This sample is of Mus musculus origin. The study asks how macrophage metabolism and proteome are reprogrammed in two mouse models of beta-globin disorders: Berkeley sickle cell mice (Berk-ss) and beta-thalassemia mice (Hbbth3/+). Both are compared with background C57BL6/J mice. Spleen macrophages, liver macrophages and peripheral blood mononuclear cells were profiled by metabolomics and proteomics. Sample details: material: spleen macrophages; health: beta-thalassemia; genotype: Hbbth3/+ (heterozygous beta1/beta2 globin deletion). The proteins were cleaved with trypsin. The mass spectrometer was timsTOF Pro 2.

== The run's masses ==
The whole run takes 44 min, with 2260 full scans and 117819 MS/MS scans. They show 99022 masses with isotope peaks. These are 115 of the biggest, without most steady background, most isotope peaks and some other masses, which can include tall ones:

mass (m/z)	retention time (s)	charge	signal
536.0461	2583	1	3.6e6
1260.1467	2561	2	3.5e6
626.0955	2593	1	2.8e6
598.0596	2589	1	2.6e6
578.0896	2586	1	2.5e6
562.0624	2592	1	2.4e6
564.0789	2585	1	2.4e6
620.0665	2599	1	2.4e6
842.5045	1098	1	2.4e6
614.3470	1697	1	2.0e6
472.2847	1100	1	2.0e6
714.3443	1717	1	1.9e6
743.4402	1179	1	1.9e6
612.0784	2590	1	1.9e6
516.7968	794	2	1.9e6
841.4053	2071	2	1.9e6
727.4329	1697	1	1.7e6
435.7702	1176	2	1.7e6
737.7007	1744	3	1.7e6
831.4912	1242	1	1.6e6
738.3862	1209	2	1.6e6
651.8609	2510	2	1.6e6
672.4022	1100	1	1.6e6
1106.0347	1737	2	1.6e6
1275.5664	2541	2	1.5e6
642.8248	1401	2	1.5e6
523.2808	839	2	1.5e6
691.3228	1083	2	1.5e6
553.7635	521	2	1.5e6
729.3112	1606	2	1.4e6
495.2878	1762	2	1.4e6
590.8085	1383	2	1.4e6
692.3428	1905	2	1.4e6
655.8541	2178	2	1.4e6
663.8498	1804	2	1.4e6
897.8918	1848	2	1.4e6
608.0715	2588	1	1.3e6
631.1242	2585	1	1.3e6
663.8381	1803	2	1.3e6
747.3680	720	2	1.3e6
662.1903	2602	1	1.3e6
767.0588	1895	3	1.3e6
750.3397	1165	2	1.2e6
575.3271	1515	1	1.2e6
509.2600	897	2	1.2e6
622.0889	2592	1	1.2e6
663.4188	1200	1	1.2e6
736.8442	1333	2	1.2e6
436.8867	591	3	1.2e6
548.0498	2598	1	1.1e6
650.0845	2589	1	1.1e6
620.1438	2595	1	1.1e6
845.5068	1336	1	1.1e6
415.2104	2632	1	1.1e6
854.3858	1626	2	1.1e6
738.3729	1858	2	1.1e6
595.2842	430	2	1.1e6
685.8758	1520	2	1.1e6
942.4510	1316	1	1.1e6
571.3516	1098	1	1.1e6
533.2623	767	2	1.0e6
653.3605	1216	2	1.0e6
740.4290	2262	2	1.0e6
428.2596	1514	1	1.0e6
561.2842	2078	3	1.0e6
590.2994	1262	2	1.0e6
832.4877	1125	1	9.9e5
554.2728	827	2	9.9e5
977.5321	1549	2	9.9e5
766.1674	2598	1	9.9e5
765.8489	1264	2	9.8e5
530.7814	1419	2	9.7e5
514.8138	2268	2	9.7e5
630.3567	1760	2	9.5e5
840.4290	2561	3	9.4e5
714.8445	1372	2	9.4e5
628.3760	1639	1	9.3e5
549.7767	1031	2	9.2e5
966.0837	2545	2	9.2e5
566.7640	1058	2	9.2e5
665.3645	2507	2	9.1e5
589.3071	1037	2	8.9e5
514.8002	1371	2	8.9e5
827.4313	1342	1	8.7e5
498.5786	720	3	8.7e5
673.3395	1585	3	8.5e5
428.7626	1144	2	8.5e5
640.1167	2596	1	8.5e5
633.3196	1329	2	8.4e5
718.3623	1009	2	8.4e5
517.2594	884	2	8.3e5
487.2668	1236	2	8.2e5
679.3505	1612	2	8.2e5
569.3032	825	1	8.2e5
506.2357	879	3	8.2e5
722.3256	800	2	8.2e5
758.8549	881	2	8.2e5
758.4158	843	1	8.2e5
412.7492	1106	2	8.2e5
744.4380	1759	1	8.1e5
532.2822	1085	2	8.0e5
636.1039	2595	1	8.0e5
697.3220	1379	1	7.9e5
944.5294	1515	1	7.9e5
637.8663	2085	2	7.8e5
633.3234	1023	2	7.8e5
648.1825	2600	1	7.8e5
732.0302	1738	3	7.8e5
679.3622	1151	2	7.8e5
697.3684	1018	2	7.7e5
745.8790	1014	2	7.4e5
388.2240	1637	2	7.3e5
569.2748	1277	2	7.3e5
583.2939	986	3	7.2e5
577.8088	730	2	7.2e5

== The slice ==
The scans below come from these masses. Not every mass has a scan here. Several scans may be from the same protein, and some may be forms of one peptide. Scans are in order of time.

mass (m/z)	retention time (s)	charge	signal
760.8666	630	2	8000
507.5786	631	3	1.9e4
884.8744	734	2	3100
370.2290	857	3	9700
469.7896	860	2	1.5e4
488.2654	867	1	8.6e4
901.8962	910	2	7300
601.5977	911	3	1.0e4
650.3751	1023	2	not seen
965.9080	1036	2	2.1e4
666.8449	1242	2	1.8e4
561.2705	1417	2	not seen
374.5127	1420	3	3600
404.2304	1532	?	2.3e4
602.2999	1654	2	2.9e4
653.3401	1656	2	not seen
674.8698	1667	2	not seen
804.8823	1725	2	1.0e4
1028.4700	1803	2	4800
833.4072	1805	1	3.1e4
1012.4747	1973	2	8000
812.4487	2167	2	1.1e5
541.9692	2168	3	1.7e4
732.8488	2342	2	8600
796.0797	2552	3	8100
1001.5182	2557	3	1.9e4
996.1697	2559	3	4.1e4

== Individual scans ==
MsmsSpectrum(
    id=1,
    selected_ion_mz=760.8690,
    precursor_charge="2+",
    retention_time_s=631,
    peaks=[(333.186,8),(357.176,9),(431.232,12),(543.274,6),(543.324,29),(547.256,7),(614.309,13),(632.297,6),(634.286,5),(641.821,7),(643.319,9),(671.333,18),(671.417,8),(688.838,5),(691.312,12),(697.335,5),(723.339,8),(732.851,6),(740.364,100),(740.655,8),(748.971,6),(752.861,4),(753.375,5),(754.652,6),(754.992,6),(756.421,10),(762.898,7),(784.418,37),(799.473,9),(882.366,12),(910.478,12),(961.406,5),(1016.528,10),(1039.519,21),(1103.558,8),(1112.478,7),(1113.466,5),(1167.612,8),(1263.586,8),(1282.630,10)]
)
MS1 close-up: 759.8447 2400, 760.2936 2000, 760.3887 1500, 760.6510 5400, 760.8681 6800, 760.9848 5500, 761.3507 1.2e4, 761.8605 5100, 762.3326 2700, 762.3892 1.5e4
Candidate sequences:
1) GSLC(cam)SGC(cam)QKPITGR (firm, 99%)
Peak assignments:
333.186  y3
543.274  y10-H2O^2+
543.324  y5
632.297  y11^2+
671.417  y6
688.838  y12^2+
799.473  y7
1016.528  y9
1103.558  y10
1263.586  y11

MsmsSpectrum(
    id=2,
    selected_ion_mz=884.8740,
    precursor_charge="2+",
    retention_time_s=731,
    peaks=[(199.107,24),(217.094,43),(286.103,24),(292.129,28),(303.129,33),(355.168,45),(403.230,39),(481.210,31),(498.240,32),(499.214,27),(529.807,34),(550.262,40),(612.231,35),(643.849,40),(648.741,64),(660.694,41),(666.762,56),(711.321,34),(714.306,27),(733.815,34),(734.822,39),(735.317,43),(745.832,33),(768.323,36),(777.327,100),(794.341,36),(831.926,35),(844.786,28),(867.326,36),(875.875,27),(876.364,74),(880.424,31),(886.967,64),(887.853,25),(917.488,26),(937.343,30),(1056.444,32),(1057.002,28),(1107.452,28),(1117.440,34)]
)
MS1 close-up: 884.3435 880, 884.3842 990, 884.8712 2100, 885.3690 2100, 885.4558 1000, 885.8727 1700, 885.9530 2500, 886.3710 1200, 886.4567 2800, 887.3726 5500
Candidate sequences:
1) QSSPEGQDEGGFM(ox)AQGK (good, 90%)
Peak assignments:
286.103  b3-NH3
303.129  b3
403.230  y4
550.262  y5
714.306  b7
733.815  y14^2+
768.323  y15-H2O^2+
777.327  y15^2+
875.875  parent-H2O^2+
876.364  parent-NH3^2+

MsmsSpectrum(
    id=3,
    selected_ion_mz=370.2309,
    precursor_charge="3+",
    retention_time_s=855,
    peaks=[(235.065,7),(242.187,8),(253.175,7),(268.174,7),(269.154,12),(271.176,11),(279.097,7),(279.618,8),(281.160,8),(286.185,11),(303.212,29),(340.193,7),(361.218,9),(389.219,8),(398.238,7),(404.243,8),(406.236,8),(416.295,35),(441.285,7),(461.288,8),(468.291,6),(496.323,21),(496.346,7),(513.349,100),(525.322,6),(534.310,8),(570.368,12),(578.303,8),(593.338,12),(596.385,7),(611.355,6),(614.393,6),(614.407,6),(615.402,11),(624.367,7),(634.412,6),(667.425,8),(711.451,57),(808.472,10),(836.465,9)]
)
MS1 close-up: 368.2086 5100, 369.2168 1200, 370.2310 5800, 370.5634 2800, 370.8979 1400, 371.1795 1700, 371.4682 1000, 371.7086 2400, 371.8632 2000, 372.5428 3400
Candidate sequences:
1) AVLNPTPIKR (firm, 99%)
Peak assignments:
242.187  IK internal
286.185  y2-NH3
303.212  y2
398.238  b4
404.243  y7-H2O^2+
416.295  y3
496.323  y4-NH3
513.349  y4
596.385  y5-H2O
614.393  y5
711.451  y6
808.472  y7-NH3

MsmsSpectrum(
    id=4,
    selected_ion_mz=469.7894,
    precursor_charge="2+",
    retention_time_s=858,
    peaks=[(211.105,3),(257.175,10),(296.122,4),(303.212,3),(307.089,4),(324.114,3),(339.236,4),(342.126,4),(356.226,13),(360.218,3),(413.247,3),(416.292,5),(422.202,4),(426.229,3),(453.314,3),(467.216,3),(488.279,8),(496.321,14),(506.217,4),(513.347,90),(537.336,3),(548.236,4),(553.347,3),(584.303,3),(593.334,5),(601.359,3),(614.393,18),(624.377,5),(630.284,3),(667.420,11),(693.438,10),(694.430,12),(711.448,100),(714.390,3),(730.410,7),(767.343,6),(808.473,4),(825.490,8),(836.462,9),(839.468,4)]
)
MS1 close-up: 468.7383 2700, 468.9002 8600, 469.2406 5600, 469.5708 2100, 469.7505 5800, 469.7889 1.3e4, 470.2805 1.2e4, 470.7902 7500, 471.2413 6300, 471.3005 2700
Compared with scan 3, the neutral mass is about 170.11 Da lighter. Shared peaks include scan 3's y2, y3, y4, y5 and y6.
Candidate sequences:
1) LNPTPIKR (firm, 99%)
Peak assignments:
211.105  b2-NH3
257.175  y4^2+
303.212  y2
339.236  PIK internal
356.226  y6^2+
413.247  y7^2+
416.292  y3
426.229  b4
496.321  y4-NH3
513.347  y4
537.336  PTPIK internal
614.393  y5
693.438  y6-H2O
694.430  y6-NH3
711.448  y6
808.473  y7-NH3
825.490  y7

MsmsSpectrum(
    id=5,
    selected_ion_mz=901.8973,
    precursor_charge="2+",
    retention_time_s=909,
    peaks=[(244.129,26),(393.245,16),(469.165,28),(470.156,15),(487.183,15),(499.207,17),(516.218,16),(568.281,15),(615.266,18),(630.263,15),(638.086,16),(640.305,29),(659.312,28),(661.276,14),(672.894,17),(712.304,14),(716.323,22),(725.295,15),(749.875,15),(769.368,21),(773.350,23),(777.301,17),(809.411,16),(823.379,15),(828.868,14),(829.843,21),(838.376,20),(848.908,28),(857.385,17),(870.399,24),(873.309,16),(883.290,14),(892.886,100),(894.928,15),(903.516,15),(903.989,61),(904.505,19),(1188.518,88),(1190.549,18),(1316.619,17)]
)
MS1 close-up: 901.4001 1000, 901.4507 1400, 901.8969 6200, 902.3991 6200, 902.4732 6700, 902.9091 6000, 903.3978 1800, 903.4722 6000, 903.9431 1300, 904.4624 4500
Candidate sequences:
1) EQNDKPYC(cam)QSC(cam)FVK (good, 90%)
Peak assignments:
244.129  DK internal
393.245  y3
469.165  b4-H2O
470.156  b4-NH3
487.183  b4
615.266  b5
640.305  y5
716.323  y11^2+
773.350  y12^2+
828.868  y13-NH3^2+
857.385  b7-H2O
892.886  parent-H2O^2+
1188.518  y9
1316.619  y10

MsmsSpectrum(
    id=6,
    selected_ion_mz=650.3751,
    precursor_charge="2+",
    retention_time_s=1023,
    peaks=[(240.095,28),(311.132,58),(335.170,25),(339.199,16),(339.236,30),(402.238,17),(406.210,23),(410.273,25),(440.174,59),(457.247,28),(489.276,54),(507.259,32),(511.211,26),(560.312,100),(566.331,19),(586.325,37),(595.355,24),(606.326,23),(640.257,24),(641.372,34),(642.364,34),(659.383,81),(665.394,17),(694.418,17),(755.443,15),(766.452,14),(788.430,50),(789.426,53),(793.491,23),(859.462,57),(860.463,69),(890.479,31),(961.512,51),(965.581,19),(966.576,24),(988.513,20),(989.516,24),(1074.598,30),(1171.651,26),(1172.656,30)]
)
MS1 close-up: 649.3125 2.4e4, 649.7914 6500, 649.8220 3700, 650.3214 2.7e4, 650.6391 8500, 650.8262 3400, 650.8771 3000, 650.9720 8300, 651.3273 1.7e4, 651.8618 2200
Candidate sequences:
1) KPIAGQVVTAMGK (firm, 99%)
Peak assignments:
335.170  y3
339.199  b7-NH3^2+
339.236  b3
406.210  y4
410.273  b4
507.259  y5
566.331  PIAGQV internal
586.325  y12^2+
595.355  b6
606.326  y6
641.372  parent-H2O^2+
694.418  b7
793.491  b8
890.479  y9
961.512  y10
965.581  b10
1074.598  y11
1171.651  y12
1172.656  y12 M+1

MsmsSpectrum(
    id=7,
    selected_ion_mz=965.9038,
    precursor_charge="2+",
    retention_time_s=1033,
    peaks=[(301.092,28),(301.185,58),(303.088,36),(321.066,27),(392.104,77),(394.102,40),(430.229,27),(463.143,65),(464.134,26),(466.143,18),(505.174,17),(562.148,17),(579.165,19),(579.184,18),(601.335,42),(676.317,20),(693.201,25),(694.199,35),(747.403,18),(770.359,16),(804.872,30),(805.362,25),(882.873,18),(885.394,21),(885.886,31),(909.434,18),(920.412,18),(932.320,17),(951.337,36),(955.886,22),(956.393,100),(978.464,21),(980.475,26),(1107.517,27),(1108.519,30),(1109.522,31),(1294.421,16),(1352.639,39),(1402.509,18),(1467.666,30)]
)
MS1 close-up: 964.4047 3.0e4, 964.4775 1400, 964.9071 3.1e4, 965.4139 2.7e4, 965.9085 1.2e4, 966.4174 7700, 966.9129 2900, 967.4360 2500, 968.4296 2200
Candidate sequences:
1) DC(cam)GMGFREGTC(cam)GAQTQR (tentative, 55%)
Peak assignments:
464.134  b4
1467.666  y13
Further peaks fit a co-eluting peptide: C(cam)C(cam)AADDKEAC(cam)FAVEGPK/2 at m/z 964.40, with y3 301.185, b2 321.066, b3 392.104, y4 430.229, b4 463.143, b6 693.201, y7 747.403, y10 1107.517

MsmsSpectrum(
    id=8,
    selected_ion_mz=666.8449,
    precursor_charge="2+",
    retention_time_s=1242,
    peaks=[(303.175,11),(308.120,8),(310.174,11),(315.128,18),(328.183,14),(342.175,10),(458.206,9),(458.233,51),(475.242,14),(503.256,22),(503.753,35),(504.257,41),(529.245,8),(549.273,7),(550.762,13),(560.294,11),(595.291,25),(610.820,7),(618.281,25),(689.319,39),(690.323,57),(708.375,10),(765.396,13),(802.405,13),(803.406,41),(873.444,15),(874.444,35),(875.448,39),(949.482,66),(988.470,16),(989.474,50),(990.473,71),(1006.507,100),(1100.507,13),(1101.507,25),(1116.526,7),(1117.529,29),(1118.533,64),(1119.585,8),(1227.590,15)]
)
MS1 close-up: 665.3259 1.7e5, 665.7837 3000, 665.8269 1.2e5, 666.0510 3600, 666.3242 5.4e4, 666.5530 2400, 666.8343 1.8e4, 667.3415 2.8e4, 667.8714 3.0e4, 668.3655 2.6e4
Candidate sequences: unidentified

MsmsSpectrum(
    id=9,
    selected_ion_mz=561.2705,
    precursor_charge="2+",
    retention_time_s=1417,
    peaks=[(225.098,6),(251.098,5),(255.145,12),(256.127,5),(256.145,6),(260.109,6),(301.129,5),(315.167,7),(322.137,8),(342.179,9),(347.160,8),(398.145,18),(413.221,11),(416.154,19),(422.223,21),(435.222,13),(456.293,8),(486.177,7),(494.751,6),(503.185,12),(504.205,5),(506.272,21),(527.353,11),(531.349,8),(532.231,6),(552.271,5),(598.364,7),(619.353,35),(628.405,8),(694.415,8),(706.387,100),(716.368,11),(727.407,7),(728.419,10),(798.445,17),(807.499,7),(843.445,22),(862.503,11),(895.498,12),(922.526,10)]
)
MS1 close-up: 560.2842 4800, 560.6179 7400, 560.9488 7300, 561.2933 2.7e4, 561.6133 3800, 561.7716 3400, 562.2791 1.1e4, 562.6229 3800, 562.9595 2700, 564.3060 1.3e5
Candidate sequences:
1) DYHSLFSPR (firm, 99%)
Peak assignments:
225.098  HS internal
251.098  a2
255.145  y2-NH3
301.129  YH internal
342.179  y3-NH3
398.145  b3-H2O
413.221  y7-H2O^2+
416.154  b3
422.223  y7^2+
435.222  SLFS internal
494.751  y8-H2O^2+
503.185  b4
506.272  y4
552.271  parent-H2O^2+
619.353  y5
706.387  y6
843.445  y7

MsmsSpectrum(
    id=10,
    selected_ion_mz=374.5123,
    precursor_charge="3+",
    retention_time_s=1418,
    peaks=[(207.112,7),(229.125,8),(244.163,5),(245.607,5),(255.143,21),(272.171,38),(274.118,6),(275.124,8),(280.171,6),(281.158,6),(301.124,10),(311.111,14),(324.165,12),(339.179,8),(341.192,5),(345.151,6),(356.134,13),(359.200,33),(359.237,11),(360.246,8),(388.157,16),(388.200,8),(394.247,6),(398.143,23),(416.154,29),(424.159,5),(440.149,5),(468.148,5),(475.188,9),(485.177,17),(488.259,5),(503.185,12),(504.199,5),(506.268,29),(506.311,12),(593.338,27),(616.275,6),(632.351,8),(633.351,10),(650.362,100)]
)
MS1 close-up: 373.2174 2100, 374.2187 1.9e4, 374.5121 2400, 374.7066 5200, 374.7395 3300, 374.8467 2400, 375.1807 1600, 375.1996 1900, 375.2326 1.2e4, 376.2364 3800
Same neutral mass as scan 9, at another charge and at about the same time. The peaks in common include that scan's b3, b4 and y4.
Candidate sequences:
1) DYHSLFSPR (firm, 99%)
Peak assignments:
255.143  y2-NH3
272.171  y2
341.192  y3-H2O
359.200  y3
388.157  a3
398.143  b3-H2O
416.154  b3
475.188  a4
485.177  b4-H2O
488.259  y4-H2O
503.185  b4
506.268  y4
616.275  b5

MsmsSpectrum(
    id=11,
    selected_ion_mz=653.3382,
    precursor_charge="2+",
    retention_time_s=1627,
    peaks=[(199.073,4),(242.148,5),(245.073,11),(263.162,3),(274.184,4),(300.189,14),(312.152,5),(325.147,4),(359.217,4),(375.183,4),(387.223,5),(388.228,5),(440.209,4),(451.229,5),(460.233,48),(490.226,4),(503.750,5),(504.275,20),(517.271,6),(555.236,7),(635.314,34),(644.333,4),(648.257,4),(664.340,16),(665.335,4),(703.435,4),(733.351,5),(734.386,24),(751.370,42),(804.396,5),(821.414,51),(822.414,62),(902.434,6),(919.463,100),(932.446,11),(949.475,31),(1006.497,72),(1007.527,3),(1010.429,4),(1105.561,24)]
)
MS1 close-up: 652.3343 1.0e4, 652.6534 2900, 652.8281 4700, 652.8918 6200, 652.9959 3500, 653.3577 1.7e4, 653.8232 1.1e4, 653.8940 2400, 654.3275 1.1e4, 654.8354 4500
Candidate sequences:
1) SIVTTDWDLQK (good, 90%)
Peak assignments:
503.750  y8^2+
644.333  parent-H2O^2+
804.396  y6
1006.497  y8
1105.561  y9

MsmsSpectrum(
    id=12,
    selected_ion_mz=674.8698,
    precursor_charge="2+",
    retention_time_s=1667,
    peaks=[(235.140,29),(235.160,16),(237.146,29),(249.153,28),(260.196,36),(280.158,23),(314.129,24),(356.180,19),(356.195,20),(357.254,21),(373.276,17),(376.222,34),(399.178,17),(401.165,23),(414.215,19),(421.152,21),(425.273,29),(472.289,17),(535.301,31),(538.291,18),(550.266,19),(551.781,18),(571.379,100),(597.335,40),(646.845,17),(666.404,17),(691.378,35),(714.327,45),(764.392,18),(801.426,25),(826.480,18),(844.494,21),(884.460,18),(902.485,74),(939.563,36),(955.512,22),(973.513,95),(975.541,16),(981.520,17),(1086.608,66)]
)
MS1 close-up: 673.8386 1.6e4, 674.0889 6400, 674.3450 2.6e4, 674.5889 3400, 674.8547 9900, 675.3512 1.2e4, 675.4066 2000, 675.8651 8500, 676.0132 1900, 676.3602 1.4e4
Candidate sequences:
1) VYLATDDPTLLK (firm, 99%)
Peak assignments:
235.140  a2
260.196  y2
373.276  y3
376.222  b3
425.273  PTLL internal
535.301  y10-NH3^2+
571.379  y5
801.426  y7
884.460  y8-H2O
902.485  y8
955.512  y9-H2O
973.513  y9
1086.608  y10

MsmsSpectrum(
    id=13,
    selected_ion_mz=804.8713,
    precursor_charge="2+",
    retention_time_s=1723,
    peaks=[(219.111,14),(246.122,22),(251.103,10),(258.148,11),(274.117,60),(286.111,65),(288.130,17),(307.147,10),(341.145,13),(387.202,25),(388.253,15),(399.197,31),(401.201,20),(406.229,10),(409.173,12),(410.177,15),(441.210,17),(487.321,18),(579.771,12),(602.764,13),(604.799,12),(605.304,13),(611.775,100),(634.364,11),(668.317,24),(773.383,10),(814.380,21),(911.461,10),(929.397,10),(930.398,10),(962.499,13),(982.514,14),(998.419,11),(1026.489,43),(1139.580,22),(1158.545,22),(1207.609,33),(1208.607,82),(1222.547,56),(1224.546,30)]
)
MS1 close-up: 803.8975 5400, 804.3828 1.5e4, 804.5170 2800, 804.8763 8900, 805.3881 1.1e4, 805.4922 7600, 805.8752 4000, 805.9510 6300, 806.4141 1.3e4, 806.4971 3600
Candidate sequences:
1) SWLPQDC(cam)TLVDM(ox)K (good, 90%)
Peak assignments:
246.122  a2
274.117  b2
341.145  PQD internal
387.202  b3
409.173  y3
579.771  y10-CH4SO^2+
602.764  y10-H2O^2+
611.775  y10^2+
668.317  y11^2+
1158.545  y10-CH4SO
1222.547  y10
Further peaks fit a co-eluting peptide: FASYIDNYM(ox)VLQK/2 at m/z 804.40, with b2 219.111, y3 388.253, y4 487.321, y7 911.461, y8 1026.489, y9 1139.580

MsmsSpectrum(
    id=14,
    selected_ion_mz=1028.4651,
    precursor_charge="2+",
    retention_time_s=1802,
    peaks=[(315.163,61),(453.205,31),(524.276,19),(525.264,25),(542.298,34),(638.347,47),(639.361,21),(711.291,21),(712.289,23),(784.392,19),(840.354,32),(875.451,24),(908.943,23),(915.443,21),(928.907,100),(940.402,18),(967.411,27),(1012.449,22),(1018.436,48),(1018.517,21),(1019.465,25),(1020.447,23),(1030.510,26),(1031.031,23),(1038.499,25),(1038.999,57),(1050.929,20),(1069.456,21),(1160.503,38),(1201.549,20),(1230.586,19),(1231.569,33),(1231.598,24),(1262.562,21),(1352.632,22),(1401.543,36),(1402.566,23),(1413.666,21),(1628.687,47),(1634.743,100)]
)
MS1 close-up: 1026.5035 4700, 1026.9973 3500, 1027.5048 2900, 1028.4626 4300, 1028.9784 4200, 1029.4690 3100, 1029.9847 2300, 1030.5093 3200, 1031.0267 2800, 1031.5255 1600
Candidate sequences:
1) TVNLNLW(diox)DTAGQEEYDR (tentative, 40%)
Peak assignments:
315.163  b3
453.205  y3
524.276  b5-H2O
525.264  b5-NH3
542.298  b5
638.347  b6-NH3
711.291  y5
967.411  y8
1019.465  parent-H2O^2+
1401.543  y11
1628.687  y13

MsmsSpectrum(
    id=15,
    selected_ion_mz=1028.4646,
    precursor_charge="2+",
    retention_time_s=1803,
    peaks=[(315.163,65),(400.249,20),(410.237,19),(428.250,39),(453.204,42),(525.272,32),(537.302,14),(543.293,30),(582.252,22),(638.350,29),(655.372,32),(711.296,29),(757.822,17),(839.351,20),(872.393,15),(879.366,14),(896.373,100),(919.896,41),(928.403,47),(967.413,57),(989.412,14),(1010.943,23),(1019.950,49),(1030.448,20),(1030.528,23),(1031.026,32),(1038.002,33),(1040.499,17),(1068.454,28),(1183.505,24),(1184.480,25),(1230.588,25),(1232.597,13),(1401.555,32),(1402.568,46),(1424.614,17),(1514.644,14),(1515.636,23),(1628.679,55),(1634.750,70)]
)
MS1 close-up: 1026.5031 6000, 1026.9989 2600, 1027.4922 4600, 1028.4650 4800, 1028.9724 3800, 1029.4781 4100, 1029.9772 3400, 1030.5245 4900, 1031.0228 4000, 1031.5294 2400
Candidate sequences:
1) TVNLNLW(diox)DTAGQEEYDR (good, 90%)
Peak assignments:
315.163  b3
410.237  b4-H2O
428.250  b4
453.204  y3
525.272  b5-NH3
582.252  y4
638.350  b6-NH3
655.372  b6
711.296  y5
757.822  y12^2+
839.351  y6
896.373  y7
919.896  y15-NH3^2+
928.403  y15^2+
967.413  y8
1019.950  parent-NH3^2+
1068.454  y9
1183.505  y10
1401.555  y11
1402.568  y11 M+1
1514.644  y12
1515.636  y12 M+1
1628.679  y13

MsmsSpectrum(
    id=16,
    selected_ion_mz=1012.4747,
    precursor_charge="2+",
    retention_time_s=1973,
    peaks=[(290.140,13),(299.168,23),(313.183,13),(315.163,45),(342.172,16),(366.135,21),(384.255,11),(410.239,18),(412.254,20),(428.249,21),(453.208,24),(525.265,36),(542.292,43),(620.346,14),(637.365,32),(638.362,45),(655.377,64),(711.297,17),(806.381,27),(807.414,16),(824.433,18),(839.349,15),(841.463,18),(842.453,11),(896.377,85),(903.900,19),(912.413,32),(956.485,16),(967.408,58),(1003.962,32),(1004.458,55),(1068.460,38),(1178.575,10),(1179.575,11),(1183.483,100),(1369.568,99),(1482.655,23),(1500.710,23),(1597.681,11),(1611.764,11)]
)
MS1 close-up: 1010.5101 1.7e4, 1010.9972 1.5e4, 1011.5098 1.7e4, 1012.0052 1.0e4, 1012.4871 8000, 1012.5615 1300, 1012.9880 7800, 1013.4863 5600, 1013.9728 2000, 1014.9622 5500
Against scan 15, this peptide measures about 31.98 Da lighter. Shared peaks include scan 15's b6, y3, y5, y6, y7, y8, y9 and y10. Moved by the same mass, divided by the ion's charge: that scan's y11 to 1369.568, y12 to 1482.655, y15^2+ to 912.413.
Candidate sequences:
1) TVNLNLWDTAGQEEYDR (firm, 99%)
Peak assignments:
315.163  b3
410.239  b4-H2O
428.249  b4
453.208  y3
525.265  b5-NH3
542.292  b5
637.365  b6-H2O
638.362  b6-NH3
655.377  b6
711.297  y5
824.433  b7-NH3
839.349  y6
841.463  b7
896.377  y7
903.900  y15-NH3^2+
912.413  y15^2+
956.485  b8
967.408  y8
1003.962  parent-NH3^2+
1004.458  parent-NH3^2+ M+1
1068.460  y9
1183.483  y10
1369.568  y11
1482.655  y12

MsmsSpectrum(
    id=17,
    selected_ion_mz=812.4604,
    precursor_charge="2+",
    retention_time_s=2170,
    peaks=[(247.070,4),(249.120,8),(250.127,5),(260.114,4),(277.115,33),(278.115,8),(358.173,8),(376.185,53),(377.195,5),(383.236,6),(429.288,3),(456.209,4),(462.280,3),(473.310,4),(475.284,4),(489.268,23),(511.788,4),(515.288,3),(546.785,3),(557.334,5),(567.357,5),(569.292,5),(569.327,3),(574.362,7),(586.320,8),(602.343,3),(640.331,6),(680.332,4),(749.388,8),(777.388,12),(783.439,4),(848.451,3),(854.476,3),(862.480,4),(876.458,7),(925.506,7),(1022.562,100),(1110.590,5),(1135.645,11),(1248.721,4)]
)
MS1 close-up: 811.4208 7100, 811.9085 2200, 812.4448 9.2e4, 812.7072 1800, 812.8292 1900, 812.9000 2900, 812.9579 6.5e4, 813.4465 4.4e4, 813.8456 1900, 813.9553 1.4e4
Candidate sequences:
1) EFVLLPAASELAHVK (firm, 99%)
Peak assignments:
249.120  a2
277.115  b2
358.173  b3-H2O
376.185  b3
383.236  y3
456.209  PAASE internal
473.310  FVLL internal
489.268  b4
511.788  y10^2+
567.357  y5
569.292  PAASEL internal
783.439  y7
854.476  y8
925.506  y9
1022.562  y10
1135.645  y11
1248.721  y12

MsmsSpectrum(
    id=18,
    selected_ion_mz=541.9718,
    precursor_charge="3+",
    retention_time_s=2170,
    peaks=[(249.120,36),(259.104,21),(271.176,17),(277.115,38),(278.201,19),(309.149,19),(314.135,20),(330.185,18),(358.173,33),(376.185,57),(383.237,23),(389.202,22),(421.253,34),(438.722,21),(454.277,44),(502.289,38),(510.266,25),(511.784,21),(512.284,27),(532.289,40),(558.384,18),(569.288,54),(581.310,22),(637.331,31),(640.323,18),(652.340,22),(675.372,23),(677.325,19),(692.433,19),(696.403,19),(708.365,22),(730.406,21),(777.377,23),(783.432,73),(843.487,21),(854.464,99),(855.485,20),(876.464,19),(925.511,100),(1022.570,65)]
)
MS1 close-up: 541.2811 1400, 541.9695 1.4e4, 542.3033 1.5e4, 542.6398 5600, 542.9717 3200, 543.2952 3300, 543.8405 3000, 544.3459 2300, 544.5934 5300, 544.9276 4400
Same neutral mass as scan 17, in a different charge state and at about the same time. Shared peaks include that scan's b2, b3, y3, y7, y8, y9, y10 and y10^2+.
Candidate sequences:
1) EFVLLPAASELAHVK (firm, 99%)
Peak assignments:
249.120  a2
259.104  b2-H2O
277.115  b2
358.173  b3-H2O
376.185  b3
383.237  y3
421.253  LAHV internal
454.277  y4
511.784  y10^2+
512.284  y10^2+ M+1
569.288  PAASEL internal
696.403  y6
730.406  b14-H2O^2+
783.432  y7
854.464  y8
925.511  y9
1022.570  y10

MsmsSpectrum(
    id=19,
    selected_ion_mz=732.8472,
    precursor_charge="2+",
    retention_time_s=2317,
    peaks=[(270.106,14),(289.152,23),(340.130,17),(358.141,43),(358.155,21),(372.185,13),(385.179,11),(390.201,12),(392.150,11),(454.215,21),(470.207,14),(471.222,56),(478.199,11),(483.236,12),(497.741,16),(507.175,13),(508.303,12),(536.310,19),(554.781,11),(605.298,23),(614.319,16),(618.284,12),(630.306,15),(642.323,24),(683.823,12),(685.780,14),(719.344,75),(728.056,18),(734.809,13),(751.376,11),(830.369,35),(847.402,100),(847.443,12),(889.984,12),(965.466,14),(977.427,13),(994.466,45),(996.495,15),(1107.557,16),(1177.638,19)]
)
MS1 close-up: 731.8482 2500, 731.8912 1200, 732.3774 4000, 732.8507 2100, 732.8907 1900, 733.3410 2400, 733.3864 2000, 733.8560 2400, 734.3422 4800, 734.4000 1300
Candidate sequences:
1) C(pyrocam)ITLFQNNTTNR (tentative, 40%)
Peak assignments:
340.130  b3-H2O
358.141  b3
471.222  b4
497.741  y8^2+
605.298  y5
618.284  b5
719.344  y6
830.369  y7-NH3
847.402  y7
977.427  y8-NH3
994.466  y8
1107.557  y9

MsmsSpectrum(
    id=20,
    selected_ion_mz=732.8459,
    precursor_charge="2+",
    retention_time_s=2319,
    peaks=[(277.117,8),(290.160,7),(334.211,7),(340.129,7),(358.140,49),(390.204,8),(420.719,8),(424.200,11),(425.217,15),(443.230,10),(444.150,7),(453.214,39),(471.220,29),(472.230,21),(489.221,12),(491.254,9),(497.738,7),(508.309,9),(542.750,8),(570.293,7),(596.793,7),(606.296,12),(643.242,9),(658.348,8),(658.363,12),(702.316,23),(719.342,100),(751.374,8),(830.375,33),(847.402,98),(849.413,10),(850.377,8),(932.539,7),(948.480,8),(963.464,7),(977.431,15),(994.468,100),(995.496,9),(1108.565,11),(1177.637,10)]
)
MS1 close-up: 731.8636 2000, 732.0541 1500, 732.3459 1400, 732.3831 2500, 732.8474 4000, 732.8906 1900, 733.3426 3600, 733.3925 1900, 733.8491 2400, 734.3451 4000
Candidate sequences:
1) C(pyrocam)ITLFQNNTTNR (fair, 70%)
Peak assignments:
340.129  b3-H2O
358.140  b3
390.204  y3
424.200  y7^2+
443.230  a4
453.214  b4-H2O
471.220  b4
489.221  y8-NH3^2+
491.254  y4
497.738  y8^2+
702.316  y6-NH3
719.342  y6
830.375  y7-NH3
847.402  y7
977.431  y8-NH3
994.468  y8

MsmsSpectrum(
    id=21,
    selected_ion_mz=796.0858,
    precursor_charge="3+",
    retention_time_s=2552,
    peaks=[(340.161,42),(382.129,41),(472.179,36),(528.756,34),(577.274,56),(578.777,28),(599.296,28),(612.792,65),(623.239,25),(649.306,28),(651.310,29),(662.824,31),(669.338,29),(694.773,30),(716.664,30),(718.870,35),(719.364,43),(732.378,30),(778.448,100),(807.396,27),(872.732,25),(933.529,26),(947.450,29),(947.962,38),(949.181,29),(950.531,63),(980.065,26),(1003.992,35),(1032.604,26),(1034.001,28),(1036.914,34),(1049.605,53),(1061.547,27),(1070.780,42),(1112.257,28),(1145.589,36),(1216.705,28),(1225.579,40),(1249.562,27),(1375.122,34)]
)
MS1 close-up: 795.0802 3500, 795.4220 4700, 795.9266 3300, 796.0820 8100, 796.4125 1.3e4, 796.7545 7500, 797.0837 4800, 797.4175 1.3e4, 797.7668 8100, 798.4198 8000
Candidate sequences:
1) PLHYFGFGYAALVATGGIIGYAK (tentative, 60%)
Peak assignments:
577.274  b10^2+
612.792  b11^2+
669.338  b12^2+
718.870  b13^2+
778.448  y8
950.531  y10
1049.605  y11
1216.705  y13-NH3

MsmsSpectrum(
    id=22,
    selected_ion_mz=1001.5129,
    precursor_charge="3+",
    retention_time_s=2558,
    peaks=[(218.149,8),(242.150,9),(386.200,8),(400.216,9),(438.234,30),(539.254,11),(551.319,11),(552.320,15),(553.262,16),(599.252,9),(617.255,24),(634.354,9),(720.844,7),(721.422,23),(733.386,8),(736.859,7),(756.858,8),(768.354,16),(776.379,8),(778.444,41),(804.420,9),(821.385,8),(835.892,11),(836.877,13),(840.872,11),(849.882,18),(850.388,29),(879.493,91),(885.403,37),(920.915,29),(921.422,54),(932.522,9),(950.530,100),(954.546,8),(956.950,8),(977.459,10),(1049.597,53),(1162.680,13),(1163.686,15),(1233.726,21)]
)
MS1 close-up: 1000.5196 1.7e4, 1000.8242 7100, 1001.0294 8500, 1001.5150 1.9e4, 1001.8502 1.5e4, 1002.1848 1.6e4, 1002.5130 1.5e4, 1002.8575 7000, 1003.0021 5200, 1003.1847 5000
Candidate sequences:
1) DSGPLM(ox)PLHYFGFGYAALVATGGIIGYAK (good, 90%)
Peak assignments:
218.149  y2
438.234  y4
551.319  y5
553.262  b6-CH4SO
599.252  b6-H2O
617.255  b6
721.422  y7
768.354  b14^2+
778.444  y8
840.872  b15-H2O^2+
849.882  b15^2+
850.388  b15^2+ M+1
879.493  y9
885.403  b16^2+
920.915  b17^2+
921.422  b17^2+ M+1
932.522  y10-H2O
950.530  y10
977.459  b18^2+
1049.597  y11
1162.680  y12
1163.686  y12 M+1
1233.726  y13

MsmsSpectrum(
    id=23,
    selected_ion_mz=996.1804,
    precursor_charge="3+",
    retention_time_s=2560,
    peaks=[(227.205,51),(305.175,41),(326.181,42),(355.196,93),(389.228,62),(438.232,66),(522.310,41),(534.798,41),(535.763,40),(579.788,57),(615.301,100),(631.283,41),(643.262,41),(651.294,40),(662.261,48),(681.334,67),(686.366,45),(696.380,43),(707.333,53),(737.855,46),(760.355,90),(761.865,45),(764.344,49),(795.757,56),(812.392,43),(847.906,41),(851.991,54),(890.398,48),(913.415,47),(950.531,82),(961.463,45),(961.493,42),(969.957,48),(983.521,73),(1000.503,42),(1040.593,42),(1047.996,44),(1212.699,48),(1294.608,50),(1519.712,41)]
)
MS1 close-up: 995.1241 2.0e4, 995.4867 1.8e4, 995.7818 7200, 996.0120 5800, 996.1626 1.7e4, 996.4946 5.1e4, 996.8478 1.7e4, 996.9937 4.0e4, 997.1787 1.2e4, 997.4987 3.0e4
Against scan 22, this peptide measures about 16.00 Da lighter. Recurring here: that scan's y4 and y10. Shifted by that mass, divided by the ion's charge: scan 22's b14^2+ to 760.355.
Candidate sequences:
1) DSGPLMPLHYFGFGYAALVATGGIIGYAK (tentative, 60%)
Peak assignments:
438.232  y4
760.355  b14^2+
950.531  y10
1519.712  b14

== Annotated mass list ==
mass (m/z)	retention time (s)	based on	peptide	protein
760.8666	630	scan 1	GSLC(cam)SGC(cam)QKPITGR	Pxn
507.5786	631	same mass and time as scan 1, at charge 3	GSLC(cam)SGC(cam)QKPITGR	Pxn
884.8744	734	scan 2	QSSPEGQDEGGFM(ox)AQGK	Pxn
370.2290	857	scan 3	AVLNPTPIKR	Rhog
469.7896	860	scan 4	LNPTPIKR	Rhog
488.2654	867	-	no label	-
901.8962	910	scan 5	EQNDKPYC(cam)QSC(cam)FVK	Pxn
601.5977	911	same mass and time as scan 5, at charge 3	EQNDKPYC(cam)QSC(cam)FVK	Pxn
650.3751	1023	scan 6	KPIAGQVVTAMGK	Pxn
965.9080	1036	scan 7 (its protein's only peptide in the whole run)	DC(cam)GMGFREGTC(cam)GAQTQR (uncertain)	Mdk, if the peptide is right (rests on one peptide)
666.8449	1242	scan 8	no label	-
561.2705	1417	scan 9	DYHSLFSPR	Pxn
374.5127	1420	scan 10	DYHSLFSPR	Pxn
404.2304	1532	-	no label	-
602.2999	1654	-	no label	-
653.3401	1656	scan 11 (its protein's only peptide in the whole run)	SIVTTDWDLQK	Pcsk7 (rests on one peptide)
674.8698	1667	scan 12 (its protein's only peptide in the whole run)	VYLATDDPTLLK	Fut8 (rests on one peptide)
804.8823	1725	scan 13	SWLPQDC(cam)TLVDM(ox)K	Paics
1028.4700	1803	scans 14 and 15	TVNLNLW(diox)DTAGQEEYDR	Rhog
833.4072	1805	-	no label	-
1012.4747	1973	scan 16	TVNLNLWDTAGQEEYDR	Rhog
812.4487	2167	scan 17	EFVLLPAASELAHVK	Prkd2
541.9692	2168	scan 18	EFVLLPAASELAHVK	Prkd2
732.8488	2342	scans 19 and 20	C(pyrocam)ITLFQNNTTNR (uncertain)	Prkd2, if the peptide is right
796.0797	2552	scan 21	PLHYFGFGYAALVATGGIIGYAK (uncertain)	Tmem14c, if the peptide is right
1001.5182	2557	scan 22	DSGPLM(ox)PLHYFGFGYAALVATGGIIGYAK	Tmem14c
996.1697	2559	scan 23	DSGPLMPLHYFGFGYAALVATGGIIGYAK (uncertain)	Tmem14c, if the peptide is right

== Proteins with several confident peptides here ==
- Scans 1, 2, 5, 6, 9 and 10: 5 peptides of Paxillin (Pxn, Q8VI36). These scans cover residues 301-317, 363-375, 408-416, 532-545 and 575-588 of its 591 residues.
- Scans 3, 4, 15 and 16: 3 peptides of Rho-related GTP-binding protein RhoG (Rhog, P84096). These scans cover residues 50-66 and 175-184 of its 191 residues. Scan 14 may belong here too.